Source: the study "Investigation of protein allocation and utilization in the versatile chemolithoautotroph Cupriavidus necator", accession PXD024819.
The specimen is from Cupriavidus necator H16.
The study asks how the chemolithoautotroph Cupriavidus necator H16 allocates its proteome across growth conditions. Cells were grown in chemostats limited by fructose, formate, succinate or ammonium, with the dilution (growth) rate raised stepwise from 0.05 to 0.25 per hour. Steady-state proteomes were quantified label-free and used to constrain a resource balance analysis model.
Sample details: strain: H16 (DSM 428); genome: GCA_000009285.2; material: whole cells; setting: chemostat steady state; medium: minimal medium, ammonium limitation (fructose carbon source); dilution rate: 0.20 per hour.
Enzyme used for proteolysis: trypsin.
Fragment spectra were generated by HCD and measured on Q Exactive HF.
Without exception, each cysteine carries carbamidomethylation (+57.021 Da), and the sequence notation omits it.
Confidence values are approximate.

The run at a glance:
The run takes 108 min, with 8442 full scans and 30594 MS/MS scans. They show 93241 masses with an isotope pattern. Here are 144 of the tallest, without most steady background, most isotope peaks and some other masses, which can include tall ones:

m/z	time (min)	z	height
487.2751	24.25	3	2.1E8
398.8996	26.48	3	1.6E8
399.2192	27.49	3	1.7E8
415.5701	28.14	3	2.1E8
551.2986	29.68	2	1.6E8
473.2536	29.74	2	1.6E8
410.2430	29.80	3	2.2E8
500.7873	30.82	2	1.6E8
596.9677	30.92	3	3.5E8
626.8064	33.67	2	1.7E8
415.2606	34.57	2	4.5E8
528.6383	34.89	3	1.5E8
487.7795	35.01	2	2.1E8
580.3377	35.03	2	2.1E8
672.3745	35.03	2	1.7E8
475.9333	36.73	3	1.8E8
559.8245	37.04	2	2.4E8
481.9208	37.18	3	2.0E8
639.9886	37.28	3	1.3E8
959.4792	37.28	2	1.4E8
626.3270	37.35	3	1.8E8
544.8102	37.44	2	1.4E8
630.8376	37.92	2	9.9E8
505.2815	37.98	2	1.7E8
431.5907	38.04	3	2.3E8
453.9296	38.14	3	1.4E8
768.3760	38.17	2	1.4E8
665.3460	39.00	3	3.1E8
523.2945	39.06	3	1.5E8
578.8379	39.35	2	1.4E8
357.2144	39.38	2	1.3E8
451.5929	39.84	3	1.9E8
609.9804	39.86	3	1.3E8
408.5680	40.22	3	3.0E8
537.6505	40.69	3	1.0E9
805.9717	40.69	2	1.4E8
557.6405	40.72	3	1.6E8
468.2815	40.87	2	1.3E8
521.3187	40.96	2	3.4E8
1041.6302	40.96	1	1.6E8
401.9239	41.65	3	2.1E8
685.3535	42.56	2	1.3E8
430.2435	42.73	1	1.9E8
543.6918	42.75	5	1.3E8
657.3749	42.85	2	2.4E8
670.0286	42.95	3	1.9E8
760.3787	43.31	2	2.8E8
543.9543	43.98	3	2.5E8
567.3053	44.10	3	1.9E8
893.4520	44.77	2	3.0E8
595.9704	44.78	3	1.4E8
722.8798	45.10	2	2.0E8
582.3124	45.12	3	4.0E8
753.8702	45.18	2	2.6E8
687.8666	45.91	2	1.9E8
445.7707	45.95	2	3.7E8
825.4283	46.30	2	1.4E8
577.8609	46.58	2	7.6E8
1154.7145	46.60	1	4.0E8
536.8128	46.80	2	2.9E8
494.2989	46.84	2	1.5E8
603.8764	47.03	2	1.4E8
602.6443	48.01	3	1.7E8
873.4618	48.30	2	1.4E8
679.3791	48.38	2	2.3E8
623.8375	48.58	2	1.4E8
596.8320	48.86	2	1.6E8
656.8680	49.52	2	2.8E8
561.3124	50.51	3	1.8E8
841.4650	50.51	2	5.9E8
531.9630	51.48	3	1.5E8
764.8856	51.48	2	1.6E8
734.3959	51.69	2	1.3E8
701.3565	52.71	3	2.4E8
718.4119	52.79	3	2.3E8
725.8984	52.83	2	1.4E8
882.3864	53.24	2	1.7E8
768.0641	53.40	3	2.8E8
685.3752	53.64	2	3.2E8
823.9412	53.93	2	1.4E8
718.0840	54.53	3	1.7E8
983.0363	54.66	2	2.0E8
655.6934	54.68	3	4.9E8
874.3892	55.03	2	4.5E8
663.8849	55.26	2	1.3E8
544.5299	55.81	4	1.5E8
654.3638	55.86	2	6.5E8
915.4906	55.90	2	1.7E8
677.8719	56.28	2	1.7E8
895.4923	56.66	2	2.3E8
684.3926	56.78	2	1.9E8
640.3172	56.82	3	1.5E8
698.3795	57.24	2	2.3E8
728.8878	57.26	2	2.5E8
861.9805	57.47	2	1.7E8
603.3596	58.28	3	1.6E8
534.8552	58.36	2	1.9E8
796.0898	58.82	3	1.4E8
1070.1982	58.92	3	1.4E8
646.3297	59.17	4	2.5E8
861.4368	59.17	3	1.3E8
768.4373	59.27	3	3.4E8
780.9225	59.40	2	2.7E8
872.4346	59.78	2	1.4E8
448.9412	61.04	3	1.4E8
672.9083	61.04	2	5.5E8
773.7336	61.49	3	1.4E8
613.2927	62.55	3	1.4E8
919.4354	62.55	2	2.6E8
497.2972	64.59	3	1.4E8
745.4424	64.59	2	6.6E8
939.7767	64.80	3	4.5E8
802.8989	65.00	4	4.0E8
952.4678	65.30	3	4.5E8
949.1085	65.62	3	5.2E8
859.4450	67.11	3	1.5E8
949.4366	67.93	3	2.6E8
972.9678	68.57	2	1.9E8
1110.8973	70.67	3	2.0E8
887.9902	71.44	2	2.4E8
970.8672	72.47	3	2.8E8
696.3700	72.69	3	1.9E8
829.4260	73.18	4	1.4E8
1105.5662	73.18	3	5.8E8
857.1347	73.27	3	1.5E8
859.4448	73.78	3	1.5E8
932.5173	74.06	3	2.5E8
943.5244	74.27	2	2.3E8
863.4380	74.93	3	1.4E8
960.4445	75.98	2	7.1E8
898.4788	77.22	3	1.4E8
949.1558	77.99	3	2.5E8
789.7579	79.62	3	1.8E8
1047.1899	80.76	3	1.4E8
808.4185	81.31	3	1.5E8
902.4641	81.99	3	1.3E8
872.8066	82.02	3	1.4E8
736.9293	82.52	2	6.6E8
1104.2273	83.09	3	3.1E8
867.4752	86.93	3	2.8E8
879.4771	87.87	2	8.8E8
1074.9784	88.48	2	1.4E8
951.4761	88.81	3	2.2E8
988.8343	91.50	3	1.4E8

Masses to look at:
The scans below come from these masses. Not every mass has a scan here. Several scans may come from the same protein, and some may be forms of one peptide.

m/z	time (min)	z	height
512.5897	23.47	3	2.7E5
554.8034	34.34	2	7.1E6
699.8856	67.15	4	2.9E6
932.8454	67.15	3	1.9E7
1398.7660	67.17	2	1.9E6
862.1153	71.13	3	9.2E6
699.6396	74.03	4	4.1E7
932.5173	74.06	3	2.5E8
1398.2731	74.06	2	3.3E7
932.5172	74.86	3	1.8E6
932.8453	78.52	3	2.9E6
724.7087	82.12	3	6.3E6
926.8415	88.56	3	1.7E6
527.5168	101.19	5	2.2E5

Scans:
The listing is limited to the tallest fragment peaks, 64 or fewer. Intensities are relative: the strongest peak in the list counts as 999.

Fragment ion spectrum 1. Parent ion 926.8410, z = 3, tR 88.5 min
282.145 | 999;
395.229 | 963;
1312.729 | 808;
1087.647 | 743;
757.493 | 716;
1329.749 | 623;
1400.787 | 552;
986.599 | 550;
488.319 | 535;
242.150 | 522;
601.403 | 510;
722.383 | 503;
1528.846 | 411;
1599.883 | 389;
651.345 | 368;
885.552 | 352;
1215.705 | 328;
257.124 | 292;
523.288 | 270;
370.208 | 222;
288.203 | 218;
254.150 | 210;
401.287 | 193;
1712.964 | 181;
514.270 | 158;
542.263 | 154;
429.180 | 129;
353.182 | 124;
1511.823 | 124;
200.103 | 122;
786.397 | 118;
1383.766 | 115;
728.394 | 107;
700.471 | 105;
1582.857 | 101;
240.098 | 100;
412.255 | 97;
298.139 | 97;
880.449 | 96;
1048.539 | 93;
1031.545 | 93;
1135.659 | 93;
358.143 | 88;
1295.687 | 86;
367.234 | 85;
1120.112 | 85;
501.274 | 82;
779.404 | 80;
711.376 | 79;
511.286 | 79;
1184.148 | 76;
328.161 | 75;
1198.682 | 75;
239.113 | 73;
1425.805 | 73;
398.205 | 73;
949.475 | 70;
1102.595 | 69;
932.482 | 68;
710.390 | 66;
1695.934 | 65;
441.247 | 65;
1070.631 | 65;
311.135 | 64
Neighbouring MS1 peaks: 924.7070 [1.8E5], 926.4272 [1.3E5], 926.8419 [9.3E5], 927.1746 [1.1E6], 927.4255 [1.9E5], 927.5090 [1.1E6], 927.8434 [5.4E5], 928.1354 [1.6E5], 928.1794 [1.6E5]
Peak identities:
- 288.203: y2+
- 401.287: y3+
- 488.319: y4+
- 601.403: y5+
- 700.471: y6+
- 757.493: y7+
- 885.552: y8+
- 986.599: y9+
- 1087.647: y10+
- 1215.705: y11+
- 1329.749: y12+
- 1400.787: y13+
- 1528.846: y14+
- 1599.883: y15+
- 1712.964: y16+
- 282.145: b3+
- 395.229: b4+
- 523.288: b5+
- 651.345: b6+
- 722.383: b7+
- 779.404: b8+
- 880.449: b9+
- 1198.682: y11-NH3+
- 1312.729: y12-NH3+
- 1383.766: y13-NH3+
- 1511.823: y14-NH3+
- 1582.857: y15-NH3+
- 1695.934: y16-NH3+
- 1120.112: y22-NH3++
- 949.475: b10-H2O+
- 1048.539: b11-H2O+
- 254.150: a3+
- 367.234: a4+
- 200.103: int. QA
- 242.150: int. LQ
- 257.124: int. QQ
- 328.161: int. QQA
- 370.208: int. LQQ
- 412.255: int. VLAQ
- 441.247: int. LQQA
Putative IDs:
  AN[-17.0265]ILQQAGTSVLAQANQTTQGVLSLLR 0.70
  none of these 0.30

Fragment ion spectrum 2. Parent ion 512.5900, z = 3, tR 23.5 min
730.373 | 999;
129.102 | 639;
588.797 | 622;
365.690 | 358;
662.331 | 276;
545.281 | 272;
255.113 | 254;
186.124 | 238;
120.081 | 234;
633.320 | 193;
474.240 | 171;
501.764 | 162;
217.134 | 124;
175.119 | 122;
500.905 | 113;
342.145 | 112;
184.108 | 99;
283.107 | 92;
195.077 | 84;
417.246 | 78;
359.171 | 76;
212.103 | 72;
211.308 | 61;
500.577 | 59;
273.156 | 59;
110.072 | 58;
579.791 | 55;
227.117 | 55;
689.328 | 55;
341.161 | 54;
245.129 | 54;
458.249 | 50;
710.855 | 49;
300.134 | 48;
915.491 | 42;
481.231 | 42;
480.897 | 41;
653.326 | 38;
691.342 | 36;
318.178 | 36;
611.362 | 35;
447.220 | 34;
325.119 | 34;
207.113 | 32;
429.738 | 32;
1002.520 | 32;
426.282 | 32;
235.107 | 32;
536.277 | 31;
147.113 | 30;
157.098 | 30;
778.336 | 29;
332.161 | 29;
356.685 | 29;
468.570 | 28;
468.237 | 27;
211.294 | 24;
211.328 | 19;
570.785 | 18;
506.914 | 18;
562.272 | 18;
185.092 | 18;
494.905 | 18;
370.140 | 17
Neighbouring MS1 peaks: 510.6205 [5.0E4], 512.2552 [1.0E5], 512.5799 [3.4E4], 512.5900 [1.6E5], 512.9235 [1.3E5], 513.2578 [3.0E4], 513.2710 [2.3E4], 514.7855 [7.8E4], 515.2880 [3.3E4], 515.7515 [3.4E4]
Peak identities:
- 175.119: y1+
- 417.246: y3+
- 633.320: y5+
- 730.373: y6+
- 365.690: y6++
- 429.738: y7++
- 915.491: y8+
- 458.249: y8++
- 1002.520: y9+
- 501.764: y9++
- 545.281: y10++
- 588.797: y11++
- 662.331: y12++
- 710.855: y13++
- 474.240: y13+++
- 212.103: b2+
- 359.171: b3+
- 356.685: y6-H2O++
- 536.277: y10-H2O++
- 579.791: y11-H2O++
- 653.326: y12-H2O++
- 195.077: b2-NH3+
- 341.161: b3-H2O+
- 342.145: b3-NH3+
- 184.108: a2+
- 157.098: int. PS-CO
- 185.092: int. PS
- 186.124: int. GK
- 207.113: int. FS-CO
- 217.134: int. PF-CO
- 235.107: int. FS
- 245.129: int. PF
- 273.156: int. SGK
- 332.161: int. PFS
- 120.081: immonium F
Putative IDs:
  NPFSSSGKPSEIER picked at isotope +1 0.99

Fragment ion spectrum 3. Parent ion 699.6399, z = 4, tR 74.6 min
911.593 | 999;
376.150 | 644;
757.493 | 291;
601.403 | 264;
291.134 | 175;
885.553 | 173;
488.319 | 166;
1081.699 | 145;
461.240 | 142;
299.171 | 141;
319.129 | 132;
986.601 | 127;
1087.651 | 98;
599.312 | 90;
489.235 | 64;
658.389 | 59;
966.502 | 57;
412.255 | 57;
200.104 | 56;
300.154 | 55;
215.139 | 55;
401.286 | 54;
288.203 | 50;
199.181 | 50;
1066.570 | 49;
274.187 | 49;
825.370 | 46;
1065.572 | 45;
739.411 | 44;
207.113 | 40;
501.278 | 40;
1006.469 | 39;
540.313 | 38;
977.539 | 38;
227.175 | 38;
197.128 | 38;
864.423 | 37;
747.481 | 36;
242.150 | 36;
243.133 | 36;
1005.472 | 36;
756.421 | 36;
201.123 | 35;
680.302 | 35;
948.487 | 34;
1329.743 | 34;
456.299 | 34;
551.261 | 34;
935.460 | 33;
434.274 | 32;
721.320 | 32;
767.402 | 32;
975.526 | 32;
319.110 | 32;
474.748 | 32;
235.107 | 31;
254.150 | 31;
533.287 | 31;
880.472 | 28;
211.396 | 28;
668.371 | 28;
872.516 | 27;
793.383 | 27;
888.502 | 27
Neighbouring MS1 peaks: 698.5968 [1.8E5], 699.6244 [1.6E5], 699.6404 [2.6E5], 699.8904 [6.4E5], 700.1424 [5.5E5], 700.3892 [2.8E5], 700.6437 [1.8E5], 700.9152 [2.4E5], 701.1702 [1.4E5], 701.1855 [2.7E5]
Peak identities:
- 288.203: y2+
- 401.286: y3+
- 488.319: y4+
- 601.403: y5+
- 757.493: y7+
- 885.553: y8+
- 986.601: y9+
- 1087.651: y10+
- 1329.743: y12+
- 299.171: b3+
- 412.255: b4+
- 540.313: b5+
- 668.371: b6+
- 739.411: b7+
- 434.274: y8-H2O++
- 966.502: b10-H2O+
- 1065.572: b11-H2O+
- 1066.570: b11-H2O+ 13C
Putative IDs:
  ANILQQAGTSVLAQANQTTQGVLSLLR 0.99

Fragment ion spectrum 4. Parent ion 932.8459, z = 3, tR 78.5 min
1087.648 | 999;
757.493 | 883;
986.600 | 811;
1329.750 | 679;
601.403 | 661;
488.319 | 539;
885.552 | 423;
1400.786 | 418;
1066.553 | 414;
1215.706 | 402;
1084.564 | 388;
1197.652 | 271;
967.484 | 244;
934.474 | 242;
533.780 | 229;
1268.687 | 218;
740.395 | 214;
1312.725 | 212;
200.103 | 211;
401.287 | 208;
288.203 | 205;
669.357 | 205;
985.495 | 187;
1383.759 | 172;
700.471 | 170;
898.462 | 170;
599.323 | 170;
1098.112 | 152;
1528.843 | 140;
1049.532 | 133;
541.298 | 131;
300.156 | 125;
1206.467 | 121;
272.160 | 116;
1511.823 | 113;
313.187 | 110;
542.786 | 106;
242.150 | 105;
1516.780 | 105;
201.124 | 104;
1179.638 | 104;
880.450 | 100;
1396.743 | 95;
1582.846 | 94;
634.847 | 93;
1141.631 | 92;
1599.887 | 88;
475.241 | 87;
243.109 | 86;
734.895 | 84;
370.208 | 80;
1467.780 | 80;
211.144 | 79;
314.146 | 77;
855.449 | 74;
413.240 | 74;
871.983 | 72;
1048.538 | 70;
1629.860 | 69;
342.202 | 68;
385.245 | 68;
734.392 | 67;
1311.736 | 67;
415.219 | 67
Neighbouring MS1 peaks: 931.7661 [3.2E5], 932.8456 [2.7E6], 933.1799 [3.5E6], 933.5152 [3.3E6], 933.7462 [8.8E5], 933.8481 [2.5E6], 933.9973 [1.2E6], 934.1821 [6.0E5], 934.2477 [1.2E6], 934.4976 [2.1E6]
Against scan 3, the neutral mass is about 0.99 Da heavier. The peaks in common include scan 3's y3+, y4+, y5+, y7+, y8+, y9+, y10+ and y12+. Shifted by that mass: scan 3's b3+ to 300.156, b4+ to 413.240, b5+ to 541.298, b6+ to 669.357, b7+ to 740.395.
Peak identities:
- 288.203: y2+
- 401.287: y3+
- 488.319: y4+
- 601.403: y5+
- 700.471: y6+
- 757.493: y7+
- 885.552: y8+
- 986.600: y9+
- 1087.648: y10+
- 1215.706: y11+
- 1329.750: y12+
- 1400.786: y13+
- 1528.843: y14+
- 1599.887: y15+
- 300.156: b3+
- 413.240: b4+
- 541.298: b5+
- 669.357: b6+
- 740.395: b7+
- 898.462: b9+
- 985.495: b10+
- 1084.564: b11+
- 1197.652: b12+
- 1268.687: b13+
- 1396.743: b14+
- 1467.780: b15+
- 1311.736: y12-H2O+
- 1312.725: y12-NH3+
- 1383.759: y13-NH3+
- 1511.823: y14-NH3+
- 1582.846: y15-NH3+
- 880.450: b9-H2O+
- 967.484: b10-H2O+
- 1066.553: b11-H2O+
- 1179.638: b12-H2O+
- 272.160: a3+
- 385.245: a4+
- 200.103: int. QA
- 201.124: int. LS
- 242.150: int. LQ
- 243.109: int. NQ
- 313.187: int. LAQ
- 314.146: int. QAN
- 342.202: int. N[+0.9840]IL
- 370.208: int. LQQ
Putative IDs:
  AN[+0.9840]ILQQAGTSVLAQANQTTQGVLSLLR 0.95

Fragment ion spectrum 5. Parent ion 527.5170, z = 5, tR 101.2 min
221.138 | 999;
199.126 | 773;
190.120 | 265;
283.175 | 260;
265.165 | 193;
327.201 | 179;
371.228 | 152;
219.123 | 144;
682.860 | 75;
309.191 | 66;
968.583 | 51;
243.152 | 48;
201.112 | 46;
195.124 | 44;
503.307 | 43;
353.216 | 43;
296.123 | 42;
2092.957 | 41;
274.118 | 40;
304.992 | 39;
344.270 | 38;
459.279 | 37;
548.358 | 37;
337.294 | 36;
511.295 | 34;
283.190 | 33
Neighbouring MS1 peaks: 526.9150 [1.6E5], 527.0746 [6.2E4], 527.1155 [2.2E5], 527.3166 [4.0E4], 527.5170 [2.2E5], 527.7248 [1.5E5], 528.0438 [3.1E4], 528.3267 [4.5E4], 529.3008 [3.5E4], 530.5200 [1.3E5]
Peak identities: none
Putative IDs: unidentified

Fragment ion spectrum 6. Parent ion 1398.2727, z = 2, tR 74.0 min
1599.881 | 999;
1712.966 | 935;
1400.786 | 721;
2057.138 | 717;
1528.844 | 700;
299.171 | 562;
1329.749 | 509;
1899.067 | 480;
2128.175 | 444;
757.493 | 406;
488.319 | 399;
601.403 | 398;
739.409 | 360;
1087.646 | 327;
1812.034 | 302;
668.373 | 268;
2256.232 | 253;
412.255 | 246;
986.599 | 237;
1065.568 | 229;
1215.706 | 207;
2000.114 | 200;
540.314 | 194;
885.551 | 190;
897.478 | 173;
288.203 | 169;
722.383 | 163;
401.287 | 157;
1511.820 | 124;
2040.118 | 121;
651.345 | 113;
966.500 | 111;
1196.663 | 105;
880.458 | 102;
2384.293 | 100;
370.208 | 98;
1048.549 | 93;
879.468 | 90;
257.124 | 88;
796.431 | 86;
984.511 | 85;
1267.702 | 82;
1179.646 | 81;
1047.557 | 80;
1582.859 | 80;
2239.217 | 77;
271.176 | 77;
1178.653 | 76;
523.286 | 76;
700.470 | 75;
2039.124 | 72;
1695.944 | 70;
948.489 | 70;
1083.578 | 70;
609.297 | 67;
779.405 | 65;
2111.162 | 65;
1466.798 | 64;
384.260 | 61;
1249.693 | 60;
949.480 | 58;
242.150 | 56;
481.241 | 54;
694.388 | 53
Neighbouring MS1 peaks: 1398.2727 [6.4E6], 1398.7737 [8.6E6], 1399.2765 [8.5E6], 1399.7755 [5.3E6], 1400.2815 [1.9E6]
The same neutral mass as scan 3, in a different charge state. The peaks in common include that scan's y3+, y4+, y5+, y7+, y8+, y9+, y10+ and y12+.
Peak identities:
- 288.203: y2+
- 401.287: y3+
- 488.319: y4+
- 601.403: y5+
- 700.470: y6+
- 757.493: y7+
- 885.551: y8+
- 986.599: y9+
- 1087.646: y10+
- 1215.706: y11+
- 1329.749: y12+
- 1400.786: y13+
- 1528.844: y14+
- 1599.881: y15+
- 1712.966: y16+
- 1812.034: y17+
- 1899.067: y18+
- 2000.114: y19+
- 2057.138: y20+
- 2128.175: y21+
- 2256.232: y22+
- 2384.293: y23+
- 299.171: b3+
- 412.255: b4+
- 540.314: b5+
- 668.373: b6+
- 739.409: b7+
- 796.431: b8+
- 897.478: b9+
- 984.511: b10+
- 1083.578: b11+
- 1196.663: b12+
- 1267.702: b13+
- 1466.798: b15+
- 384.260: y3-NH3+
- 1511.820: y14-NH3+
- 1582.859: y15-NH3+
- 1695.944: y16-NH3+
- 2039.124: y20-H2O+
- 2040.118: y20-NH3+
- 2111.162: y21-NH3+
- 2239.217: y22-NH3+
- 523.286: b5-NH3+
- 651.345: b6-NH3+
- 722.383: b7-NH3+
- 779.405: b8-NH3+
- 879.468: b9-H2O+
- 880.458: b9-NH3+
- 966.500: b10-H2O+
- 1065.568: b11-H2O+
- 1178.653: b12-H2O+
- 1179.646: b12-NH3+
- 1249.693: b13-H2O+
- 271.176: a3+
- 242.150: int. LQ
- 257.124: int. QQ
- 370.208: int. LQQ
Putative IDs:
  ANILQQAGTSVLAQANQTTQGVLSLLR 0.99

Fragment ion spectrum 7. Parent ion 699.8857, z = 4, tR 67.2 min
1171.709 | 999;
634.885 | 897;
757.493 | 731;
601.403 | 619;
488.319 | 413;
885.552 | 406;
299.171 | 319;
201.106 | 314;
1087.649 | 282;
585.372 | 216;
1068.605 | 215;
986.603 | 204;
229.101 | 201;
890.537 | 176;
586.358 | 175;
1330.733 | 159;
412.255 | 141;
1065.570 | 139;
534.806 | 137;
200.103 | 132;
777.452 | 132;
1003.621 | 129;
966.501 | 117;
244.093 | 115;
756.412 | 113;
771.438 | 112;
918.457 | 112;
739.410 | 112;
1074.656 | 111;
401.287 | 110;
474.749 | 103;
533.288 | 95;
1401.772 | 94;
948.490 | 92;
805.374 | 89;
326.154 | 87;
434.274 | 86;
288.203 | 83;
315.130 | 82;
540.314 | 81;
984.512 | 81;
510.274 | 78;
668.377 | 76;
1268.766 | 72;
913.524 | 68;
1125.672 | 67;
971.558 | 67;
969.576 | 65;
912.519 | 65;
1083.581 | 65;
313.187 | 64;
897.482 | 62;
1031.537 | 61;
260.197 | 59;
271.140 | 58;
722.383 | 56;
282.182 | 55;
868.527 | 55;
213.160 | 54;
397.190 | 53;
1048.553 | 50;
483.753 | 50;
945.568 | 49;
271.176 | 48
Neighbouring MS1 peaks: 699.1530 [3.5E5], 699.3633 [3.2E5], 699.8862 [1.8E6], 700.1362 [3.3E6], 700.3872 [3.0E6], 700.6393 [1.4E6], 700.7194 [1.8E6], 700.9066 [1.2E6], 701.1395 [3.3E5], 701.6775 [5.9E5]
The same neutral mass as scan 4, at another charge, but 11 min earlier. A modification may sit on another residue here, which would move the fragments between the two sites. The peaks in common include scan 4's y2+, y3+, y4+, y5+, y7+, y8+, y9+ and y10+.
Peak identities:
- 288.203: y2+
- 401.287: y3+
- 488.319: y4+
- 601.403: y5+
- 757.493: y7+
- 885.552: y8+
- 986.603: y9+
- 1087.649: y10+
- 1330.733: y12+
- 1401.772: y13+
- 299.171: b3+
- 412.255: b4+
- 540.314: b5+
- 668.377: b6+
- 739.410: b7+
- 897.482: b9+
- 984.512: b10+
- 1083.581: b11+
- 868.527: y8-NH3+
- 434.274: y8-H2O++
- 969.576: y9-NH3+
- 756.412: y14-H2O++
- 722.383: b7-NH3+
- 966.501: b10-H2O+
- 1065.570: b11-H2O+
- 271.176: a3+
- 200.103: int. QA
- 213.160: int. VL
- 244.093: int. N[+0.9840]Q
- 271.140: int. AQA
- 313.187: int. LAQ
- 315.130: int. QAN[+0.9840]
Putative IDs:
  ANILQQAGTSVLAQAN[+0.9840]QTTQGVLSLLR 0.90
  ANILQQAGTSVLAQANQ[+0.9840]TTQGVLSLLR 0.05
The site of the modification is ambiguous.

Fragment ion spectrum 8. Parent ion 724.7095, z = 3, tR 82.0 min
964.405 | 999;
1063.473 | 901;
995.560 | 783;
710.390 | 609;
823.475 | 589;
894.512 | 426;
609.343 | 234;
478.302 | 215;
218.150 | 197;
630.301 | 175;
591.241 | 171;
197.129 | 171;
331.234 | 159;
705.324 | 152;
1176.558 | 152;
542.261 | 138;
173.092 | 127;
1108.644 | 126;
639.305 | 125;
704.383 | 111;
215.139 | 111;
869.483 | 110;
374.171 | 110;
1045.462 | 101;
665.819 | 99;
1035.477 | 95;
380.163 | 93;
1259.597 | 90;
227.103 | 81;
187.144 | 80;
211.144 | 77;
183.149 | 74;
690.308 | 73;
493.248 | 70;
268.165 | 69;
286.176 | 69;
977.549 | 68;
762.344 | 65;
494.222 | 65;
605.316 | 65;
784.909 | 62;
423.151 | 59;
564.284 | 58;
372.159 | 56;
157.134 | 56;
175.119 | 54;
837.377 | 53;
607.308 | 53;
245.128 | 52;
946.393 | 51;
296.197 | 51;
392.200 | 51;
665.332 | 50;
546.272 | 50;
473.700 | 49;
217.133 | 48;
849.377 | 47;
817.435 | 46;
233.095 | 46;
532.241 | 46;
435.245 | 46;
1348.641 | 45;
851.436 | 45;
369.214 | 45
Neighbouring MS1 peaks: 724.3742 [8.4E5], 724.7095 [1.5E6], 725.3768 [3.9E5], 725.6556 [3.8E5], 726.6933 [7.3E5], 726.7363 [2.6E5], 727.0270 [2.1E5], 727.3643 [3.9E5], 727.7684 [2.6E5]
Peak identities:
- 218.150: y2+
- 331.234: y3+
- 478.302: y4+
- 609.343: y5+
- 710.390: y6+
- 823.475: y7+
- 894.512: y8+
- 995.560: y9+
- 1108.644: y10+
- 245.128: b2+
- 374.171: b3+
- 542.261: b5+
- 705.324: b6+
- 762.344: b7+
- 849.377: b8+
- 964.405: b9+
- 1063.473: b10+
- 1176.558: b11+
- 1348.641: b13+
- 977.549: y9-H2O+
- 946.393: b9-H2O+
- 1045.462: b10-H2O+
- 1259.597: b12-H2O+
- 217.133: a2+
- 1035.477: a10+
- 173.092: int. TA
- 187.144: int. IT-CO
- 197.129: int. IT-H2O
- 215.139: int. IT
- 227.103: int. PE
- 233.095: int. TM
- 268.165: int. ITA-H2O
- 286.176: int. ITA
- 380.163: int. TMF
- 392.200: int. MFL
- 423.151: int. YGSD
- 493.248: int. LTMF
- 591.241: int. PAYGSD
Putative IDs:
  FPEPAYGSDVITALTMFLAK picked at isotope +1 0.90
  PFEPAYGSDVITALTMFLAK picked at isotope +1 0.05
The peaks leave doubt about the order of one residue pair.

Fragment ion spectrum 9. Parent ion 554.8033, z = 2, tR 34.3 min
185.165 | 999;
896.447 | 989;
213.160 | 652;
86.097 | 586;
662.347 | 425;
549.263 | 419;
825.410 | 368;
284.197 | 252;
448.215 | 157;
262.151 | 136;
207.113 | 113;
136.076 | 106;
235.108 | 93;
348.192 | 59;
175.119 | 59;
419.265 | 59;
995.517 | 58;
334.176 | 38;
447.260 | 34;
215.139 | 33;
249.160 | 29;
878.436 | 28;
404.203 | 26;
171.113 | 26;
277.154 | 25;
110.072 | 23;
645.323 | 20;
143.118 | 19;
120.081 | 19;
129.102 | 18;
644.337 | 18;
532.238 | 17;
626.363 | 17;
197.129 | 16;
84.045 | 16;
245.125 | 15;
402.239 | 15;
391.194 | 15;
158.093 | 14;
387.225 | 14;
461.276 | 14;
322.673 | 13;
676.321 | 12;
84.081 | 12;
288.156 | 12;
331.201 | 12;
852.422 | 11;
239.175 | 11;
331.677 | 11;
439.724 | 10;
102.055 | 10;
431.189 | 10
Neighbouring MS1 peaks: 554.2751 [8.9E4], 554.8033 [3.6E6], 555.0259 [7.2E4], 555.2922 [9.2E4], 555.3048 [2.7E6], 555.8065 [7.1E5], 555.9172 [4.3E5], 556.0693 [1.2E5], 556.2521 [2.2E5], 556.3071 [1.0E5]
Peak identities:
- 175.119: y1+
- 262.151: y2+
- 391.194: y3+
- 448.215: y4+
- 549.263: y5+
- 662.347: y6+
- 331.677: y6++
- 825.410: y7+
- 896.447: y8+
- 995.517: y9+
- 213.160: b2+
- 284.197: b3+
- 447.260: b4+
- 158.093: y1-NH3+
- 245.125: y2-NH3+
- 431.189: y4-NH3+
- 532.238: y5-NH3+
- 644.337: y6-H2O+
- 645.323: y6-NH3+
- 322.673: y6-H2O++
- 404.203: y7-H2O++
- 878.436: y8-H2O+
- 439.724: y8-H2O++
- 185.165: a2+
- 419.265: a4+
- 143.118: int. VA-CO
- 171.113: int. VA
- 197.129: int. LT-H2O
- 207.113: int. AY-CO
- 215.139: int. LT
- 235.108: int. AY
- 249.160: int. YL-CO
- 277.154: int. YL
- 334.176: int. VAY
- 348.192: int. AYL
- 84.045: immonium E-H2O
- 86.097: immonium L/I
- 102.055: immonium E
- 136.076: immonium Y
Putative IDs:
  LVAYLTGESR 0.99

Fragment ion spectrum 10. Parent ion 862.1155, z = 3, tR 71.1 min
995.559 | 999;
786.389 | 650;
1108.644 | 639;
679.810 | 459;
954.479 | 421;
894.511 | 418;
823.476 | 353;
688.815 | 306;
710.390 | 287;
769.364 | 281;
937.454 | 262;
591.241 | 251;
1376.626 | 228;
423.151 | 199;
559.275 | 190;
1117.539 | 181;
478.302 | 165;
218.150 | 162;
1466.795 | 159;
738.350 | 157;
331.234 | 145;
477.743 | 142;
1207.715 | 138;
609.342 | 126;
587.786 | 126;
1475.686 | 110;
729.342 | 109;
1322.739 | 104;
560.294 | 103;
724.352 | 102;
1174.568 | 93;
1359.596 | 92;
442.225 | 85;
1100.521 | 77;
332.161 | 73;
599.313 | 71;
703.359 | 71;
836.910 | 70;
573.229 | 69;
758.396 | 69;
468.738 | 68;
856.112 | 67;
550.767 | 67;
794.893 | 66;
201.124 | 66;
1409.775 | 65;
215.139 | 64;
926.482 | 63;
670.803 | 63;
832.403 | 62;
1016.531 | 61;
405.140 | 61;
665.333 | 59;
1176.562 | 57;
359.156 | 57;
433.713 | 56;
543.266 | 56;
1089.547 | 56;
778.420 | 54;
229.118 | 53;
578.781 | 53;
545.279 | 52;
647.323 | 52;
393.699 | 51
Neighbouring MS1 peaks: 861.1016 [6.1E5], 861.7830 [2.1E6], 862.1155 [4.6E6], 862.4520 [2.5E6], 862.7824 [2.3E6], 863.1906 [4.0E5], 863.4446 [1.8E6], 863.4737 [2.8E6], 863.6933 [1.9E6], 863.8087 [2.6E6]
Peak identities:
- 218.150: y2+
- 331.234: y3+
- 478.302: y4+
- 609.342: y5+
- 710.390: y6+
- 823.476: y7+
- 894.511: y8+
- 995.559: y9+
- 1108.644: y10+
- 1207.715: y11+
- 1322.739: y12+
- 1409.775: y13+
- 1466.795: y14+
- 560.294: b4+
- 786.389: b6+
- 393.699: b6++
- 442.225: b7++
- 954.479: b8+
- 477.743: b8++
- 1117.539: b9+
- 559.275: b9++
- 1174.568: b10+
- 587.786: b10++
- 1376.626: b12+
- 688.815: b12++
- 1475.686: b13+
- 738.350: b13++
- 794.893: b14++
- 201.124: y2-NH3+
- 543.266: b4-NH3+
- 769.364: b6-NH3+
- 433.713: b7-NH3++
- 937.454: b8-NH3+
- 468.738: b8-H2O++
- 1100.521: b9-NH3+
- 550.767: b9-NH3++
- 578.781: b10-H2O++
- 1359.596: b12-NH3+
- 679.810: b12-H2O++
- 729.342: b13-H2O++
- 758.396: a6+
- 926.482: a8+
- 1089.547: a9+
- 856.112: precursor-NH3+++
- 215.139: int. IT
- 332.161: int. PAY
- 359.156: int. GSDV
- 423.151: int. YGSD
- 591.241: int. PAYGSD
Putative IDs:
  QQRFPEPAYGSDVITALTMFLAK picked at isotope +1 0.99

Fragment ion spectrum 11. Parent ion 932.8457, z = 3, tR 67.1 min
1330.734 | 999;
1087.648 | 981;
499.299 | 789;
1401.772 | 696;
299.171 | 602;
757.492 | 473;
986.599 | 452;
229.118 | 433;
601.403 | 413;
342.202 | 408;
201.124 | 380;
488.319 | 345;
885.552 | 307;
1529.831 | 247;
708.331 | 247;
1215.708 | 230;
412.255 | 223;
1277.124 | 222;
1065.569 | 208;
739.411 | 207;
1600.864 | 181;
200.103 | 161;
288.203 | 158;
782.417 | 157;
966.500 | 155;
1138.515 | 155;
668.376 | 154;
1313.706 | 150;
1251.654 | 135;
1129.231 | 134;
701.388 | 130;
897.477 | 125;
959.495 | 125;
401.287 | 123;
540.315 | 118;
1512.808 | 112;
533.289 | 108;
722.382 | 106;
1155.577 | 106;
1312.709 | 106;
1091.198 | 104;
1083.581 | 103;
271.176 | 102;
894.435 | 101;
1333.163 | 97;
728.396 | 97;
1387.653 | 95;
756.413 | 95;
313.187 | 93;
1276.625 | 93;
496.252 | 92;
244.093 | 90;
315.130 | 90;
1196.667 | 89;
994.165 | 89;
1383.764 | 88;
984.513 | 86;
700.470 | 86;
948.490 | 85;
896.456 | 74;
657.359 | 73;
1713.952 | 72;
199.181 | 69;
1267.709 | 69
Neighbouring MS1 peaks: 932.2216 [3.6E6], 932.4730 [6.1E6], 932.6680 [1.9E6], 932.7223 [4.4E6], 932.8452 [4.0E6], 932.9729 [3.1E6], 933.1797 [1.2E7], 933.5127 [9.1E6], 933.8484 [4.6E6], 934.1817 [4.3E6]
The same precursor as scan 4, but 11 min earlier. A modification may sit on another residue here, which would move the fragments between the two sites. Shared peaks include scan 4's y4+, y5+, y6+, y7+, y8+, y9+, y10+ and y11+.
Peak identities:
- 288.203: y2+
- 401.287: y3+
- 488.319: y4+
- 601.403: y5+
- 700.470: y6+
- 757.492: y7+
- 885.552: y8+
- 986.599: y9+
- 1087.648: y10+
- 1215.708: y11+
- 1330.734: y12+
- 1401.772: y13+
- 701.388: y13++
- 1529.831: y14+
- 1600.864: y15+
- 1713.952: y16+
- 299.171: b3+
- 412.255: b4+
- 540.315: b5+
- 668.376: b6+
- 739.411: b7+
- 897.477: b9+
- 984.513: b10+
- 1083.581: b11+
- 1196.667: b12+
- 1267.709: b13+
- 1313.706: y12-NH3+
- 657.359: y12-NH3++
- 1383.764: y13-H2O+
- 1512.808: y14-NH3+
- 756.413: y14-H2O++
- 722.382: b7-NH3+
- 966.500: b10-H2O+
- 1065.569: b11-H2O+
- 271.176: a3+
- 200.103: int. QA
- 201.124: int. LS
- 244.093: int. N[+0.9840]Q
- 313.187: int. LAQ
- 315.130: int. QAN[+0.9840]
Putative IDs:
  ANILQQAGTSVLAQAN[+0.9840]QTTQGVLSLLR 0.99

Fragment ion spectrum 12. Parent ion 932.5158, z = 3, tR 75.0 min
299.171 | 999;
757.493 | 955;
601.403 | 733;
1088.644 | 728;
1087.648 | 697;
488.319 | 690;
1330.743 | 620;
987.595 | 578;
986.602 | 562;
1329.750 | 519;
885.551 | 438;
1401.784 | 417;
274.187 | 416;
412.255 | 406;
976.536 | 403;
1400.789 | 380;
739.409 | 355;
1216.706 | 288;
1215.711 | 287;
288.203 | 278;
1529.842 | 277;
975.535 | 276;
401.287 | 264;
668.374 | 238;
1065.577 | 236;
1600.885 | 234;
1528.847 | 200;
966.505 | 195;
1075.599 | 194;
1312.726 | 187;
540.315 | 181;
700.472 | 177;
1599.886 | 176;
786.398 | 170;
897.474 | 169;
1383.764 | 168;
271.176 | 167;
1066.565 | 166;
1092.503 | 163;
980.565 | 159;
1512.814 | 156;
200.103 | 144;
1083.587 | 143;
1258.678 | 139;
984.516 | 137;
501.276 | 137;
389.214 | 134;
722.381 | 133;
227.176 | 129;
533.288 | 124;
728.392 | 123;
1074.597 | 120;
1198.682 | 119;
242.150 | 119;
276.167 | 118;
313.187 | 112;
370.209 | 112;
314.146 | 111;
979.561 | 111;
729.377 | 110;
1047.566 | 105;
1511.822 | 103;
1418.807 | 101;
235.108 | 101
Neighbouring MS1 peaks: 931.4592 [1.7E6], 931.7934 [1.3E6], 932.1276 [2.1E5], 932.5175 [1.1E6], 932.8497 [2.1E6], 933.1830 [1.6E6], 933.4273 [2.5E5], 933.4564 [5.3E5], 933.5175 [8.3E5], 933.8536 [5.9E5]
Same neutral mass as scan 3, in a different charge state and at about the same time. Recurring here: scan 3's y3+, y4+, y5+, y7+, y8+, y9+, y10+ and y12+.
Peak identities:
- 288.203: y2+
- 401.287: y3+
- 488.319: y4+
- 601.403: y5+
- 700.472: y6+
- 757.493: y7+
- 885.551: y8+
- 986.602: y9+
- 1087.648: y10+
- 1215.711: y11+
- 1329.750: y12+
- 1400.789: y13+
- 1528.847: y14+
- 1599.886: y15+
- 299.171: b3+
- 412.255: b4+
- 540.315: b5+
- 668.374: b6+
- 739.409: b7+
- 897.474: b9+
- 984.516: b10+
- 1083.587: b11+
- 1198.682: y11-NH3+
- 1312.726: y12-NH3+
- 1383.764: y13-NH3+
- 1511.822: y14-NH3+
- 722.381: b7-NH3+
- 966.505: b10-H2O+
- 1065.577: b11-H2O+
- 271.176: a3+
- 200.103: int. QA
- 227.176: int. IL
- 242.150: int. LQ
- 313.187: int. LAQ
- 314.146: int. QAN
- 370.209: int. LQQ
- 1088.644: y10+ 13C
- 1216.706: y11+ 13C
- 1330.743: y12+ 13C
- 1401.784: y13+ 13C
- 1512.814: y14-NH3+ 13C
- 1529.842: y14+ 13C
- 1600.885: y15+ 13C
Putative IDs:
  ANILQQAGTSVLAQANQTTQGVLSLLR 0.99

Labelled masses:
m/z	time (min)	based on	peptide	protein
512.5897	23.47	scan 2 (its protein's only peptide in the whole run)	NPFSSSGKPSEIER picked at isotope +1	soxA (rests on one peptide)
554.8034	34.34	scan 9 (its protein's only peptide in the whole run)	LVAYLTGESR	soxA (rests on one peptide)
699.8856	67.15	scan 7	ANILQQAGTSVLAQAN[+0.9840]QTTQGVLSLLR (site uncertain)	fliC
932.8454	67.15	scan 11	ANILQQAGTSVLAQAN[+0.9840]QTTQGVLSLLR	fliC
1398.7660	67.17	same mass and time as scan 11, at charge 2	ANILQQAGTSVLAQAN[+0.9840]QTTQGVLSLLR	fliC
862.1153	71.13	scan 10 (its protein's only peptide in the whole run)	QQRFPEPAYGSDVITALTMFLAK picked at isotope +1	soxA (rests on one peptide)
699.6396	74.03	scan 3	ANILQQAGTSVLAQANQTTQGVLSLLR	fliC
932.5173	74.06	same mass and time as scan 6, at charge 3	ANILQQAGTSVLAQANQTTQGVLSLLR	fliC
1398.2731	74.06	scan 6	ANILQQAGTSVLAQANQTTQGVLSLLR	fliC
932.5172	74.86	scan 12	ANILQQAGTSVLAQANQTTQGVLSLLR	fliC
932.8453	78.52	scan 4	AN[+0.9840]ILQQAGTSVLAQANQTTQGVLSLLR	fliC
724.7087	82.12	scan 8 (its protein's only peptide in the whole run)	FPEPAYGSDVITALTMFLAK picked at isotope +1	soxA (rests on one peptide)
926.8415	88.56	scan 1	AN[-17.0265]ILQQAGTSVLAQANQTTQGVLSLLR (uncertain)	fliC, if the peptide is right
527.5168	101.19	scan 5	unknown	-

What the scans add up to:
- Scans 2, 8, 9 and 10: 4 peptides of SoxAX cytochrome complex subunit A (soxA, Q0K5U7). These scans cover residues 126-149 and 239-261 of its 275 residues.